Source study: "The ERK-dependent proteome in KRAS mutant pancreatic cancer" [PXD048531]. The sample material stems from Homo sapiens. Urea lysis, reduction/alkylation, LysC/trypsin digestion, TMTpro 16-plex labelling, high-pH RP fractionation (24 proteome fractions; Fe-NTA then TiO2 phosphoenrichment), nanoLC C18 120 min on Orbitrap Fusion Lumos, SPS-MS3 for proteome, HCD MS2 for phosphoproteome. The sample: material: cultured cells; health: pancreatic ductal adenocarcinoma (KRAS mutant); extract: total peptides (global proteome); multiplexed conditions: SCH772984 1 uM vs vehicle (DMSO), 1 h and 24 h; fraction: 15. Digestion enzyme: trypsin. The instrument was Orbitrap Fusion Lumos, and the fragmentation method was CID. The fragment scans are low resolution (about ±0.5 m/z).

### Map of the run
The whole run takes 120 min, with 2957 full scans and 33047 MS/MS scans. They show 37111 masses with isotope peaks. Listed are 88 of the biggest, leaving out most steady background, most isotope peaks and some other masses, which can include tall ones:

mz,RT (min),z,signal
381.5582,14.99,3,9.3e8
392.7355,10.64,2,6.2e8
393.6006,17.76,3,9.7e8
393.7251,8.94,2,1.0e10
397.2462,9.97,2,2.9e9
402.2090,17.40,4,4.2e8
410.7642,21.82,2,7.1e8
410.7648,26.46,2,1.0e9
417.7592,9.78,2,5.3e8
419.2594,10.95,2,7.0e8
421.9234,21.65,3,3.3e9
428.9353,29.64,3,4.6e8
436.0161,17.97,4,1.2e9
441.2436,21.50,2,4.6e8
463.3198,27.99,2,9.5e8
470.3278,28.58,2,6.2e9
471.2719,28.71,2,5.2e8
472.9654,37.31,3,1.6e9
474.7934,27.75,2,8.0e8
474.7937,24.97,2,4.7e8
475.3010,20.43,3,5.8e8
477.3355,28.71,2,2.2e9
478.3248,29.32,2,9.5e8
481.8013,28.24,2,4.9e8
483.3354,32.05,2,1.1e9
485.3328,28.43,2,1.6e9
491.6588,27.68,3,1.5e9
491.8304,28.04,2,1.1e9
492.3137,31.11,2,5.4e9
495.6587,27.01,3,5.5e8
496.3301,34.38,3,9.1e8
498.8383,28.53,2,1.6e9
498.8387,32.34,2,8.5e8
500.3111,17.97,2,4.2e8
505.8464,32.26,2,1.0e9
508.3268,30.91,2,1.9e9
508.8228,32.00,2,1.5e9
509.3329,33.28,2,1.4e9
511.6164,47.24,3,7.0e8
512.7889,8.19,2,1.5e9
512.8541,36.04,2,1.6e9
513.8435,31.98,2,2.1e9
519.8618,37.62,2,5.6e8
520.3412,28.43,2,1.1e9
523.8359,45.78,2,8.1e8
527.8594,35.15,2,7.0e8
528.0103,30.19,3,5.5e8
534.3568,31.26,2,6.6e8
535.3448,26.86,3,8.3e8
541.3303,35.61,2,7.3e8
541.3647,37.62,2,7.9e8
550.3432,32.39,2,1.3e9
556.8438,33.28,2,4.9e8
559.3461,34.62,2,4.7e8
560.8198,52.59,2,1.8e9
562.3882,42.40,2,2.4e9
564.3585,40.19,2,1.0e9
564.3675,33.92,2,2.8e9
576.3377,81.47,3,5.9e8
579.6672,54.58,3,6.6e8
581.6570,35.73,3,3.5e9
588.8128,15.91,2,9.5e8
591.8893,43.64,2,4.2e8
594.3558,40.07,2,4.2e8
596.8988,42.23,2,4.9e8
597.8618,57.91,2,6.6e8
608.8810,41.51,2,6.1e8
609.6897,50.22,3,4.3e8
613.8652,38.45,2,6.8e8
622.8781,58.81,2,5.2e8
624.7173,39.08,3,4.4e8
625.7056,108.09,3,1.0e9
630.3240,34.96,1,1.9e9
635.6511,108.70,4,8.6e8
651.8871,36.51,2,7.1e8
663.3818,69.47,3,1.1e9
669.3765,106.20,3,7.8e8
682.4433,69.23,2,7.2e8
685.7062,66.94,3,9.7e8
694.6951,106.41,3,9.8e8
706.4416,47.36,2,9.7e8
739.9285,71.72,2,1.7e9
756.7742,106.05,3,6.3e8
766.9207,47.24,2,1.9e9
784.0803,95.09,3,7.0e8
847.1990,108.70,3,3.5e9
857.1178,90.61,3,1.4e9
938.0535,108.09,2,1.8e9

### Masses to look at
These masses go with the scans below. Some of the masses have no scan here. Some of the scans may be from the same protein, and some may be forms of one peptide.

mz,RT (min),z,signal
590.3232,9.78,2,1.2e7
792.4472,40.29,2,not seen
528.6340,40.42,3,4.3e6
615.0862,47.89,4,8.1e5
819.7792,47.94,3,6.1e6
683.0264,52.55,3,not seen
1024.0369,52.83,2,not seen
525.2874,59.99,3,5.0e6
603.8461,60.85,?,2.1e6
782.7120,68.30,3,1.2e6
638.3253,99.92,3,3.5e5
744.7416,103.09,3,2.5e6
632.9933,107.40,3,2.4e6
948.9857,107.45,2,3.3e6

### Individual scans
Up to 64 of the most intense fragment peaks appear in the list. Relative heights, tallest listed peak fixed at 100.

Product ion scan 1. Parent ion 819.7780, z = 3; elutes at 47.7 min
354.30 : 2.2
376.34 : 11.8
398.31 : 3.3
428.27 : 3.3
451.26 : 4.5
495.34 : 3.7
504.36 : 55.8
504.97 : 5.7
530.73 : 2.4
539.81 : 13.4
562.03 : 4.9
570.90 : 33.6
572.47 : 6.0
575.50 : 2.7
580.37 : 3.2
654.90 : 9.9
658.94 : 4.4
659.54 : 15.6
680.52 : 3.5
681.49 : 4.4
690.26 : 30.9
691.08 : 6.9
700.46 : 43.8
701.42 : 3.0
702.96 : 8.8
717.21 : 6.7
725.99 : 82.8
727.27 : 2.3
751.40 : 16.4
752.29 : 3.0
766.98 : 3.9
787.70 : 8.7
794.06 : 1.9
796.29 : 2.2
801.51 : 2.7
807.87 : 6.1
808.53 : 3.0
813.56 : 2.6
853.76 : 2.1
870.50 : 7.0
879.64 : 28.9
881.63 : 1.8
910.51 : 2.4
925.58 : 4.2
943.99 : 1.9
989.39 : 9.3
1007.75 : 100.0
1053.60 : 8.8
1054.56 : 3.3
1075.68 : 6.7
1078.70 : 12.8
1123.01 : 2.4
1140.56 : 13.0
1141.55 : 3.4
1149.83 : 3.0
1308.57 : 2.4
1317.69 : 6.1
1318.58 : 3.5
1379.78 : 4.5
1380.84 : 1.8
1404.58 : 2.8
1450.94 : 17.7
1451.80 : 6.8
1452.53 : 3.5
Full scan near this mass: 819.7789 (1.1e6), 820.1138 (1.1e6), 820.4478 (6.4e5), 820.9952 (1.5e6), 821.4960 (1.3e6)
Ion assignments:
  376.34 b1
  451.26 y1
  504.36 y7++
  539.81 y8++
  570.90 b8++
  572.47 b3
  575.50 y9++
  580.37 y2
  654.90 b10++
  659.54 y11++
  681.49 b11-H2O++
  690.26 b11++
  700.46 b4
  701.42 b4 isotope
  702.96 y12++
  725.99 b12++
  766.98 y13++
  879.64 y15++
  910.51 y6
  925.58 b6
  1007.75 y7
  1053.60 b7
  1054.56 b7 isotope
  1078.70 y8
  1140.56 b8
  1141.55 b8 isotope
  1149.83 y9
  1317.69 y11
  1318.58 y11 isotope
  1379.78 b11
  1380.84 b11 isotope
  1450.94 b12
  1451.80 b12 isotope
Best match: (tmtpro)-APVQPQQSPAAAPGGTDEK(tmtpro) [0.99]
Protein: 26S proteasome non-ATPase regulatory subunit 2 (PSMD2, Q13200)

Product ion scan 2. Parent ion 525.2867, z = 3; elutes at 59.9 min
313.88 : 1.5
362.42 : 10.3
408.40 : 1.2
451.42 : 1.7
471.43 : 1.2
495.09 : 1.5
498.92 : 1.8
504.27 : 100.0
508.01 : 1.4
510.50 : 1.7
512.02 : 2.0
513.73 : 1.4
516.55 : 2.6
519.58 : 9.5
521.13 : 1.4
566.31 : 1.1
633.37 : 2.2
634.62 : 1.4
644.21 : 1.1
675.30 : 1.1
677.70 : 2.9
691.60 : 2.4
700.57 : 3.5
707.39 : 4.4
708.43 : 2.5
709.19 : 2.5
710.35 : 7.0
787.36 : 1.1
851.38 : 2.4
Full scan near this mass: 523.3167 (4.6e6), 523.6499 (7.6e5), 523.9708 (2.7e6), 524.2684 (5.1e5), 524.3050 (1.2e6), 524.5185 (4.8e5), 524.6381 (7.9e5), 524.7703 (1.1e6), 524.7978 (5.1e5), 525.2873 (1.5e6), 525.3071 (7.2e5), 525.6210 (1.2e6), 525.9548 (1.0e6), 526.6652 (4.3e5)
Ion assignments:
  362.42 b3++
  633.37 y5
  691.60 b9-H2O++
  700.57 b9++
  851.38 y7
Best match: (tmtpro)-RFDAM(ox)PFTLR [0.35] / another sequence or form [0.65]
Protein: Proliferation-associated protein 2G4 (PA2G4, Q9UQ80), if the peptide is right

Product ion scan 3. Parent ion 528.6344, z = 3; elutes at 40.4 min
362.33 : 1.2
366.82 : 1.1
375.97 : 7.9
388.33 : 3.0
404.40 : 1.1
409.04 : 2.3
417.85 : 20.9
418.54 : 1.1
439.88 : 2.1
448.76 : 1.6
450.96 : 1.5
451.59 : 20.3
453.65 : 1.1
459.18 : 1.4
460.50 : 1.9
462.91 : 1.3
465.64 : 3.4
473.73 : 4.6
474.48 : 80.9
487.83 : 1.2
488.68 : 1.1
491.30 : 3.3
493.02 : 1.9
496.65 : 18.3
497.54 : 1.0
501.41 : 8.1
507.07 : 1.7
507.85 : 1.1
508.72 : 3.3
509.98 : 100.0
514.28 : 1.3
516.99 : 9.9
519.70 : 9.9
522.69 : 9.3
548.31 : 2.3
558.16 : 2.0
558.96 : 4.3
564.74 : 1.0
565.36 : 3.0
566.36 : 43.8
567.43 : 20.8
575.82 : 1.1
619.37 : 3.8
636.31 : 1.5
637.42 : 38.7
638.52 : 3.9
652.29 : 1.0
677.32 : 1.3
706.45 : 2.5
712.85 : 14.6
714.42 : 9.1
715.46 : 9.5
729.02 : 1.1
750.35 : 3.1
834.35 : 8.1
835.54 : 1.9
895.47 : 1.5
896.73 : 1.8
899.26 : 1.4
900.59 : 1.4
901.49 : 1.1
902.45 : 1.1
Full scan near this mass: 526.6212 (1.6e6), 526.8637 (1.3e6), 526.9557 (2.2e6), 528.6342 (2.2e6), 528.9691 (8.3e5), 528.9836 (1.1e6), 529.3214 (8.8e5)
Ion assignments:
  375.97 y4++
  417.85 b5++
  439.88 y5++
  474.48 b6++
  491.30 b2
  496.65 y6++
  509.98 b7++
  522.69 precursor-H2O+++
  548.31 y2-H2O
  566.36 y2
  619.37 y3-H2O
  637.42 y3
  638.52 y3 isotope
  706.45 b4
  750.35 y4
  834.35 b5
  835.54 b5 isotope
Best match: (tmtpro)-ADTNQLADK(tmtpro) [0.99]
Protein: Trans-Golgi network integral membrane protein 2 (TGOLN2, O43493)

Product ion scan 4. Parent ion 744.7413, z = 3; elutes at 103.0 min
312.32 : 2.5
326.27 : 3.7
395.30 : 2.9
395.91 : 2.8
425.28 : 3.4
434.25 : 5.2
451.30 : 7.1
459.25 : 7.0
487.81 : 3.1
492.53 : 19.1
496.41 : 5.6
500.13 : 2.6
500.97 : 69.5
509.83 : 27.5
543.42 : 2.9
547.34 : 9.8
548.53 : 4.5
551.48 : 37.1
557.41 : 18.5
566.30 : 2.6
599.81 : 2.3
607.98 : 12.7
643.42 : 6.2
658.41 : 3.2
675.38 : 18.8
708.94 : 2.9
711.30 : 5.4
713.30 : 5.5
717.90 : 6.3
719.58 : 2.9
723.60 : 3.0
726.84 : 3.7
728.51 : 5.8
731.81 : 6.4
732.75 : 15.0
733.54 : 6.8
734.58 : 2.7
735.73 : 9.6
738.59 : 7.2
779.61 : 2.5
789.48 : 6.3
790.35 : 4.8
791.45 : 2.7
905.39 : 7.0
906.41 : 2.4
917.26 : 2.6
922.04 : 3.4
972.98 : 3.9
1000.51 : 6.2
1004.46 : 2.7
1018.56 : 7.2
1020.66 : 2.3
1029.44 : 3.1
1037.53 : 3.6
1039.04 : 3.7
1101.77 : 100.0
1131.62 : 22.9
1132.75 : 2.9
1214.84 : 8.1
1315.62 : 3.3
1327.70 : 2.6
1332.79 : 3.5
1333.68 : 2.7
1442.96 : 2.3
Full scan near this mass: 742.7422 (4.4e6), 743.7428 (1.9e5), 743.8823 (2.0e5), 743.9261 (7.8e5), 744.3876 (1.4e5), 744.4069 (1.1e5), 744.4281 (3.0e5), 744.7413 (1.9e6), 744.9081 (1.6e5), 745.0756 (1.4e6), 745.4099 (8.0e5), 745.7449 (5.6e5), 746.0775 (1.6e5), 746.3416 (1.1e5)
Ion assignments:
  425.28 y3
  434.25 b1
  496.41 y4
  500.97 b6-H2O++
  509.83 b6++
  547.34 b2
  548.53 b2 isotope
  551.48 y9++
  607.98 y10++
  643.42 y5
  675.38 b3
  779.61 y13++
  789.48 b4
  905.39 y7
  906.41 y7 isotope
  972.98 b14++
  1000.51 b6-H2O
  1004.46 y8
  1018.56 b6
  1101.77 y9
  1131.62 b7
  1132.75 b7 isotope
  1214.84 y10
  1327.70 b9
Best match: (tmtpro)-EIQNQTLPVDFFAHLR [0.99]
Protein: Methionine synthase reductase (MTRR, Q9UBK8)

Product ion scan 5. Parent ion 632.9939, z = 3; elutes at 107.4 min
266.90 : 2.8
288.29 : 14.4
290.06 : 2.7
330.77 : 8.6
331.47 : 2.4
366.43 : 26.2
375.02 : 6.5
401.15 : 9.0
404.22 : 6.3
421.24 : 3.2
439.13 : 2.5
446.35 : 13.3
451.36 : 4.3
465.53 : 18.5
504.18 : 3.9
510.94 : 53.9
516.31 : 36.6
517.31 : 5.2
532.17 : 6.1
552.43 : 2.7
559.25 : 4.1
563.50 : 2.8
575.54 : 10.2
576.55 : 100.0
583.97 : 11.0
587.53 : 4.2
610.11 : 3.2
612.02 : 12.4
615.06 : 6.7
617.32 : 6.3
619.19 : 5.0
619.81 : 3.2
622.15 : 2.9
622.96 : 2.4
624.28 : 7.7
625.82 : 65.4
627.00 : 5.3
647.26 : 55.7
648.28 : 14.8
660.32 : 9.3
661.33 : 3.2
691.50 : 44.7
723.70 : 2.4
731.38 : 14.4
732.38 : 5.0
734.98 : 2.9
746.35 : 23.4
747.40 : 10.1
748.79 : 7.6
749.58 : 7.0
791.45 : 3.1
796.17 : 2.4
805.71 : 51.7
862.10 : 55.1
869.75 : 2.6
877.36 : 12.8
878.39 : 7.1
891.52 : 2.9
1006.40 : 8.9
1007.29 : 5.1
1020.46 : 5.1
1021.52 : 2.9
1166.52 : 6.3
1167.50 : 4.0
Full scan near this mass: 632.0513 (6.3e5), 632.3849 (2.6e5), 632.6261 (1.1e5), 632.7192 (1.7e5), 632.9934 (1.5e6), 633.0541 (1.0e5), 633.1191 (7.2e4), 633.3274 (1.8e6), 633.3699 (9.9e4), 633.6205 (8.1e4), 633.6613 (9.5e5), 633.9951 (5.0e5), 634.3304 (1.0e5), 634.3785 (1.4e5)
Ion assignments:
  288.29 y2
  330.77 b3++
  366.43 b4++
  401.15 y3
  404.22 b1
  439.13 y7++
  446.35 b5++
  510.94 b6++
  516.31 y4
  517.31 y4 isotope
  532.17 b2
  576.55 b7++
  583.97 y9++
  619.19 y10++
  625.82 b8++
  647.26 y5
  648.28 y5 isotope
  660.32 b3
  661.33 b3 isotope
  691.50 b9++
  731.38 b4
  732.38 b4 isotope
  746.35 y6
  748.79 b10++
  805.71 b11++
  862.10 b12++
  877.36 y7
  878.39 y7 isotope
  891.52 b5
  1006.40 y8
  1007.29 y8 isotope
  1020.46 b6
  1021.52 b6 isotope
  1166.52 y9
  1167.50 y9 isotope
Best match: (tmtpro)-VQQAC(cam)EMVMDILR [0.99]
Protein: Far upstream element-binding protein 2 (KHSRP, Q92945)

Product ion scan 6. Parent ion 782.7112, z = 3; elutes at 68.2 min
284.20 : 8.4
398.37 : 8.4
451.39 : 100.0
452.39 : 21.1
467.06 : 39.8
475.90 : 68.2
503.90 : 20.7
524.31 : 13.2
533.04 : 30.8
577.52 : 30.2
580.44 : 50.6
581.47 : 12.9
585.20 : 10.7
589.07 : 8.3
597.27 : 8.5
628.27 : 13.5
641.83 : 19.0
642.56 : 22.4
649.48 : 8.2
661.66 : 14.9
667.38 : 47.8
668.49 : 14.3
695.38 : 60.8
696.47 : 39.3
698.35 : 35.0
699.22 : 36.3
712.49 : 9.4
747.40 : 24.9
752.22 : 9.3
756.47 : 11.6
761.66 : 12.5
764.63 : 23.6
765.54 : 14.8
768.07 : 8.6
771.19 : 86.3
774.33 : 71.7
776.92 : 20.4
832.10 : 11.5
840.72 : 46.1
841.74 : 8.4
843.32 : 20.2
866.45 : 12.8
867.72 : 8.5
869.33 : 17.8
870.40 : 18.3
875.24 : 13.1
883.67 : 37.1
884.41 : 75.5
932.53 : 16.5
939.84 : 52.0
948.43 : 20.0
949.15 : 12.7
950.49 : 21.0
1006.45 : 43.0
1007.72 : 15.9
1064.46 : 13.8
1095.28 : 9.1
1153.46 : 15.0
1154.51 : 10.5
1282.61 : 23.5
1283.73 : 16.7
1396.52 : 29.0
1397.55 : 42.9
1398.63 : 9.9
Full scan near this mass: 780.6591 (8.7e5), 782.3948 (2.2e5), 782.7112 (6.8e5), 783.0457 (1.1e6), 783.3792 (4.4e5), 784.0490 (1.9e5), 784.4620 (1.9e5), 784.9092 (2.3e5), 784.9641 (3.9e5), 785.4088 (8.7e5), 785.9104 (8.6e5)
Ion assignments:
  451.39 y1
  452.39 y1 isotope
  475.90 y6++
  503.90 b5++
  533.04 y7++
  580.44 y2
  581.47 y2 isotope
  597.27 y8++
  641.83 b7++
  649.48 y3-H2O
  667.38 y3
  668.49 y3 isotope
  699.22 b8++
  747.40 b9++
  776.92 precursor-H2O+++
  840.72 b11++
  843.32 b4
  883.67 b12++
  932.53 y6-H2O
  948.43 b13++
  950.49 y6
  1006.45 b5
  1064.46 y7
  1153.46 b6
  1154.51 b6 isotope
  1282.61 b7
  1283.73 b7 isotope
  1396.52 b8
Best match: (tmtpro)-SQC(cam)YYFENPADSEK(tmtpro) [0.99]
Protein: Pantothenate kinase 2, mitochondrial (PANK2, Q9BZ23)

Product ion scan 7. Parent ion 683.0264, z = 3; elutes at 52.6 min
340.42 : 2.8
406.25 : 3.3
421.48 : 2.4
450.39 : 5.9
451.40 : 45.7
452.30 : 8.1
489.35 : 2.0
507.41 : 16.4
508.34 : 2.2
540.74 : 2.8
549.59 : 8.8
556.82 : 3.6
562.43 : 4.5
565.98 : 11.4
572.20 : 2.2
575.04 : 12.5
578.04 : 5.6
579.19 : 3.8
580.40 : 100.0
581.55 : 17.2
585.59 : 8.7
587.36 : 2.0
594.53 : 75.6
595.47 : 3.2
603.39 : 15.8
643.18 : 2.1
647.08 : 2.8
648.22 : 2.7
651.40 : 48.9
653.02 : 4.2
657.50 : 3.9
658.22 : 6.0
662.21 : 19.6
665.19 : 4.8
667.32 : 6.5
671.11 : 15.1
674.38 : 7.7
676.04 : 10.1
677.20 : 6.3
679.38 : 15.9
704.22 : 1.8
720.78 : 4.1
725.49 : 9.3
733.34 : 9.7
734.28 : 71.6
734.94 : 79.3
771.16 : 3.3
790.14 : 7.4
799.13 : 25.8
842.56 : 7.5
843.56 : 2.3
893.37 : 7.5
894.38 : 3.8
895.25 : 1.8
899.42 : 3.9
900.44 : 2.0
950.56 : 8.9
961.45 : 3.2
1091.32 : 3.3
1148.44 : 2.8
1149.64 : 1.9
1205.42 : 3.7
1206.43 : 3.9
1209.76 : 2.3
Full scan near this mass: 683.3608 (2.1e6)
Ion assignments:
  406.25 b1
  451.40 y1
  452.30 y1 isotope
  489.35 b2-H2O
  507.41 b2
  508.34 b2 isotope
  549.59 y7++
  562.43 y2-H2O
  565.98 b8-H2O++
  575.04 b8++
  578.04 y8++
  580.40 y2
  581.55 y2 isotope
  594.53 b9-H2O++
  603.39 b9++
  676.04 b10-H2O++
  679.38 y3
  725.49 b11-H2O++
  733.34 b4
  734.28 b11++
  771.16 y11++
  799.13 b12++
  842.56 y4
  843.56 y4 isotope
  893.37 b5
  894.38 b5 isotope
  899.42 y5
  900.44 y5 isotope
  950.56 b6
Best match: (tmtpro)-TTPEC(cam)GPTGYVEK(tmtpro) [0.99]
Protein: Protein JTB (JTB, O76095)

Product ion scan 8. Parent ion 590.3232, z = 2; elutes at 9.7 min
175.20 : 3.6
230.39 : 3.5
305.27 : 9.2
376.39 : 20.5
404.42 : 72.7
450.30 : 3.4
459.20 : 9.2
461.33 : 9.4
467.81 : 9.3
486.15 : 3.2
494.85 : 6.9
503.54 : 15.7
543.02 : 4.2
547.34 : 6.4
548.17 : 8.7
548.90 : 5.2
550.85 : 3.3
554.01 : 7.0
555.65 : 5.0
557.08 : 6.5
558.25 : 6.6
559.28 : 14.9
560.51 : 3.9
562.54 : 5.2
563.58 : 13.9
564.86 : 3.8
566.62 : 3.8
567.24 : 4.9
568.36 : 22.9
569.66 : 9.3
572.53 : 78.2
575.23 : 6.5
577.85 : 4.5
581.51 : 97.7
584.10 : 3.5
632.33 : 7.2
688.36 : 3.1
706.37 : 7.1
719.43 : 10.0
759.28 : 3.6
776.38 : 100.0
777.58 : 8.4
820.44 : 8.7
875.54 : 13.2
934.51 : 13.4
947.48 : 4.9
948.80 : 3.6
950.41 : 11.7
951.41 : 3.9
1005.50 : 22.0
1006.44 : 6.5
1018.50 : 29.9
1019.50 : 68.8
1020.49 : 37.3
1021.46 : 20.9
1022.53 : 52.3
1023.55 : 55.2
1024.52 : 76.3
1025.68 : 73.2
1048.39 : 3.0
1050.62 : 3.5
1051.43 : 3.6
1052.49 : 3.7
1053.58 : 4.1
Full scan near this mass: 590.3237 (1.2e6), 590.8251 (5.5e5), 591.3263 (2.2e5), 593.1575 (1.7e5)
Ion assignments:
  175.20 y1
  376.39 a1
  404.42 b1
  461.33 b2
  558.25 y5-NH3
  575.23 y5
  581.51 precursor-H2O++
  632.33 y6
  688.36 b5-H2O
  706.37 b5
  719.43 y7
  759.28 y8-NH3
  776.38 y8
  777.58 y8 isotope
  820.44 b6
  934.51 b7
  1005.50 b8
  1006.44 b8 isotope
Best match: (tmtpro)-VGSGTNNAR [0.99]
Protein: 26S proteasome non-ATPase regulatory subunit 2 (PSMD2, Q13200)

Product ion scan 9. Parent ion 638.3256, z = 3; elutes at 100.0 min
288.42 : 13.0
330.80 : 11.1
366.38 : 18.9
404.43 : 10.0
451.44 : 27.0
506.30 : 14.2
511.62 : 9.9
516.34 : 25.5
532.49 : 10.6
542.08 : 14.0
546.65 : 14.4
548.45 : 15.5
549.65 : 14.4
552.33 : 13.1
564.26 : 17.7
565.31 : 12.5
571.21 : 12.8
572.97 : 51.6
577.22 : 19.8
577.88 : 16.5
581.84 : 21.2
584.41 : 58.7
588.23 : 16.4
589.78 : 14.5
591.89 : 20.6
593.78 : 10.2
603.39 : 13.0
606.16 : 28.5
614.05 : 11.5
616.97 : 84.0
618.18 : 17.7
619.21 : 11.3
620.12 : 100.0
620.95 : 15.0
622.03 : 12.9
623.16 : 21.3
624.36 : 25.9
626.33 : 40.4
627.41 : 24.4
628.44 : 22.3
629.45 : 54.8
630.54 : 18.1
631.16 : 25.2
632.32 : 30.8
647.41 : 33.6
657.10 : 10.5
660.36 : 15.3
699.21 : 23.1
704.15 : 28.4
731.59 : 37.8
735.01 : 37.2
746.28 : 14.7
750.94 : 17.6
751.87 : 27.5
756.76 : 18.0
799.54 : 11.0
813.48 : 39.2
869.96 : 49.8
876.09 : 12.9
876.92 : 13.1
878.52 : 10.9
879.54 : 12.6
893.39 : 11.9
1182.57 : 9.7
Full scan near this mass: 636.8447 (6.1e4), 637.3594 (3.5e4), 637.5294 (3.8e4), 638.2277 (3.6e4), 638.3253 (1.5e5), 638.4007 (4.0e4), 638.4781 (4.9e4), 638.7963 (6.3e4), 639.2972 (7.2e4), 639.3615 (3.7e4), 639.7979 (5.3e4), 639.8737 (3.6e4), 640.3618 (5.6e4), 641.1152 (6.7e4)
Compared with scan 5, this peptide measures about 16.00 Da heavier. Shared peaks include scan 5's b1, b2, b3, b4, y2, y4 and y5. Shifted by that mass, divided by the ion's charge: that scan's b7++ to 584.41, b11++ to 813.48, b12++ to 869.96, y7 to 893.39, y9 to 1182.57.
Ion assignments:
  288.42 y2
  404.43 b1
  516.34 y4
  532.49 b2
  584.41 b7++
  591.89 y9++
  647.41 y5
  660.36 b3
  731.59 b4
  746.28 y6 or y12-H2O++
  813.48 b11++
  869.96 b12++
  893.39 y7
  1182.57 y9
Best match: (tmtpro)-VQQAC(cam)EM(ox)VMDILR [0.99]
Protein: Far upstream element-binding protein 2 (KHSRP, Q92945)

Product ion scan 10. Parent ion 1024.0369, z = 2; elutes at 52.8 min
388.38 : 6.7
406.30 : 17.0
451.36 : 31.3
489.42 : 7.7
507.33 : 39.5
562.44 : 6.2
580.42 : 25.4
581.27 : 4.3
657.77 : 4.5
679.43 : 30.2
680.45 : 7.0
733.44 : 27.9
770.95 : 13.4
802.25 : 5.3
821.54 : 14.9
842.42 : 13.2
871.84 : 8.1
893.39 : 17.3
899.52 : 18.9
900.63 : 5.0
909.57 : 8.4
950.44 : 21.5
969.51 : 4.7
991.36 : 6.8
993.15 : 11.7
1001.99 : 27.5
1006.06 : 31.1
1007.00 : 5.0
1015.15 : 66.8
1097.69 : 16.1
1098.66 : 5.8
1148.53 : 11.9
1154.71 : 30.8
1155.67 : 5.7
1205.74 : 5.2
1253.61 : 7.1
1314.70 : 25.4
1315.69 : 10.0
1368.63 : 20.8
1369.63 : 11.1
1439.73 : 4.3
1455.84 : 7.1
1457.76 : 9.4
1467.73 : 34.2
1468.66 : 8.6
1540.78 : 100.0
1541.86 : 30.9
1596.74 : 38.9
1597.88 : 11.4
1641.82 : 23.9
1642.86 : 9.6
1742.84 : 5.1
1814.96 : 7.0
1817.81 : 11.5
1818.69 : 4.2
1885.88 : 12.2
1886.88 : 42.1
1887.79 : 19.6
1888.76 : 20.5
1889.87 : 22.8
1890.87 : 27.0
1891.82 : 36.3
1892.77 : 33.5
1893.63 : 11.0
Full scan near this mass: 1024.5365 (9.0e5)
Same neutral mass as scan 7, in a different charge state and at about the same time. Shared peaks include scan 7's b5, b6, y1, y2, y3, y4, y5 and y11++.
Ion assignments:
  406.30 b1
  451.36 y1
  489.42 b2-H2O
  507.33 b2
  562.44 y2-H2O
  580.42 y2
  581.27 y2 isotope
  657.77 y9++
  679.43 y3
  680.45 y3 isotope
  733.44 b4
  770.95 y11++
  821.54 y12++
  842.42 y4
  893.39 b5
  899.52 y5
  900.63 y5 isotope
  950.44 b6
  1015.15 precursor-H2O++
  1097.69 y7
  1098.66 y7 isotope
  1148.53 b8
  1154.71 y8
  1155.67 y8 isotope
  1205.74 b9
  1314.70 y9
  1315.69 y9 isotope
  1368.63 b10
  1369.63 b10 isotope
  1439.73 a11
  1467.73 b11
  1468.66 b11 isotope
  1540.78 y11
  1541.86 y11 isotope
  1596.74 b12
  1597.88 b12 isotope
  1641.82 y12
  1642.86 y12 isotope
Best match: (tmtpro)-TTPEC(cam)GPTGYVEK(tmtpro) [0.99]
Protein: Protein JTB (JTB, O76095)

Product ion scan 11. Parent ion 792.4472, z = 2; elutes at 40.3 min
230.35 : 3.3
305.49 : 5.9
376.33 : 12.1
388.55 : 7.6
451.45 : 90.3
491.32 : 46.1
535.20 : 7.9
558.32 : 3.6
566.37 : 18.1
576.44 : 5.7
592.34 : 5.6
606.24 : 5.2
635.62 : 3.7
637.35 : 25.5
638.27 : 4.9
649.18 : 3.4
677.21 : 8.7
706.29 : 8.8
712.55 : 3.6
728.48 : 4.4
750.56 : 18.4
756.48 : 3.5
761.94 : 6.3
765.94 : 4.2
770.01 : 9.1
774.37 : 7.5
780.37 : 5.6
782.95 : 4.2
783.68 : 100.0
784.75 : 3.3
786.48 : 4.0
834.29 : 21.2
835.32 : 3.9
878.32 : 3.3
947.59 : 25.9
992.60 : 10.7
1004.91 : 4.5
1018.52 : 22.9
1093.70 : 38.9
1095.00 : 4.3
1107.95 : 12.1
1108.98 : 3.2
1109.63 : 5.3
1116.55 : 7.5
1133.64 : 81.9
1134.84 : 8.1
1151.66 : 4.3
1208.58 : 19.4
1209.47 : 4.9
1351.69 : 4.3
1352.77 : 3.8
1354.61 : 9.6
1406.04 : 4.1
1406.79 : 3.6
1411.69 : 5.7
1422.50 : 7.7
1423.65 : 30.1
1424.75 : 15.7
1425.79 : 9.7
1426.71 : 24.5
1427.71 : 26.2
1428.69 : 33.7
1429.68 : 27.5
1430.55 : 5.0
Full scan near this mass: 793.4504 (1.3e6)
Same neutral mass as scan 3, at another charge and at about the same time. Shared peaks include scan 3's b2, b4, b5, y2, y3 and y4.
Ion assignments:
  376.33 b1
  451.45 y1
  491.32 b2
  566.37 y2
  592.34 b3
  637.35 y3
  638.27 y3 isotope
  706.29 b4
  750.56 y4
  783.68 precursor-H2O++
  834.29 b5
  835.32 b5 isotope
  947.59 b6
  992.60 y6
  1018.52 b7
  1093.70 y7
  1116.55 b8-NH3
  1133.64 b8
  1134.84 b8 isotope
  1208.58 y8
  1209.47 y8 isotope
Best match: (tmtpro)-ADTNQLADK(tmtpro) [0.99]
Protein: Trans-Golgi network integral membrane protein 2 (TGOLN2, O43493)

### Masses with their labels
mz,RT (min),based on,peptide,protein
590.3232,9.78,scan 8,(tmtpro)-VGSGTNNAR,PSMD2
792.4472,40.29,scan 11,(tmtpro)-ADTNQLADK(tmtpro),TGOLN2
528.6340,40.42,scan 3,(tmtpro)-ADTNQLADK(tmtpro),TGOLN2
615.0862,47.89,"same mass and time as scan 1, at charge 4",(tmtpro)-APVQPQQSPAAAPGGTDEK(tmtpro),PSMD2
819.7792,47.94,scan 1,(tmtpro)-APVQPQQSPAAAPGGTDEK(tmtpro),PSMD2
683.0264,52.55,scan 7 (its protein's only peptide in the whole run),(tmtpro)-TTPEC(cam)GPTGYVEK(tmtpro),JTB (rests on one peptide)
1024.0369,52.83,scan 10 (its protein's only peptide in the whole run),(tmtpro)-TTPEC(cam)GPTGYVEK(tmtpro),JTB (rests on one peptide)
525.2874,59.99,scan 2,(tmtpro)-RFDAM(ox)PFTLR (only a guess),"PA2G4, if the peptide is right"
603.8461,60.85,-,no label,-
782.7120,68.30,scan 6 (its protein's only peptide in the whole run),(tmtpro)-SQC(cam)YYFENPADSEK(tmtpro),PANK2 (rests on one peptide)
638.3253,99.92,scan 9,(tmtpro)-VQQAC(cam)EM(ox)VMDILR,KHSRP
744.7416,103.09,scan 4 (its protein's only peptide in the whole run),(tmtpro)-EIQNQTLPVDFFAHLR,MTRR (rests on one peptide)
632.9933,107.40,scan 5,(tmtpro)-VQQAC(cam)EMVMDILR,KHSRP
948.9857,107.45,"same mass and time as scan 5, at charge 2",(tmtpro)-VQQAC(cam)EMVMDILR,KHSRP

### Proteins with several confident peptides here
- Scans 1 and 8: 2 peptides of 26S proteasome non-ATPase regulatory subunit 2 (PSMD2, Q13200). These scans cover residues 9-27 and 732-740 of its 908 residues.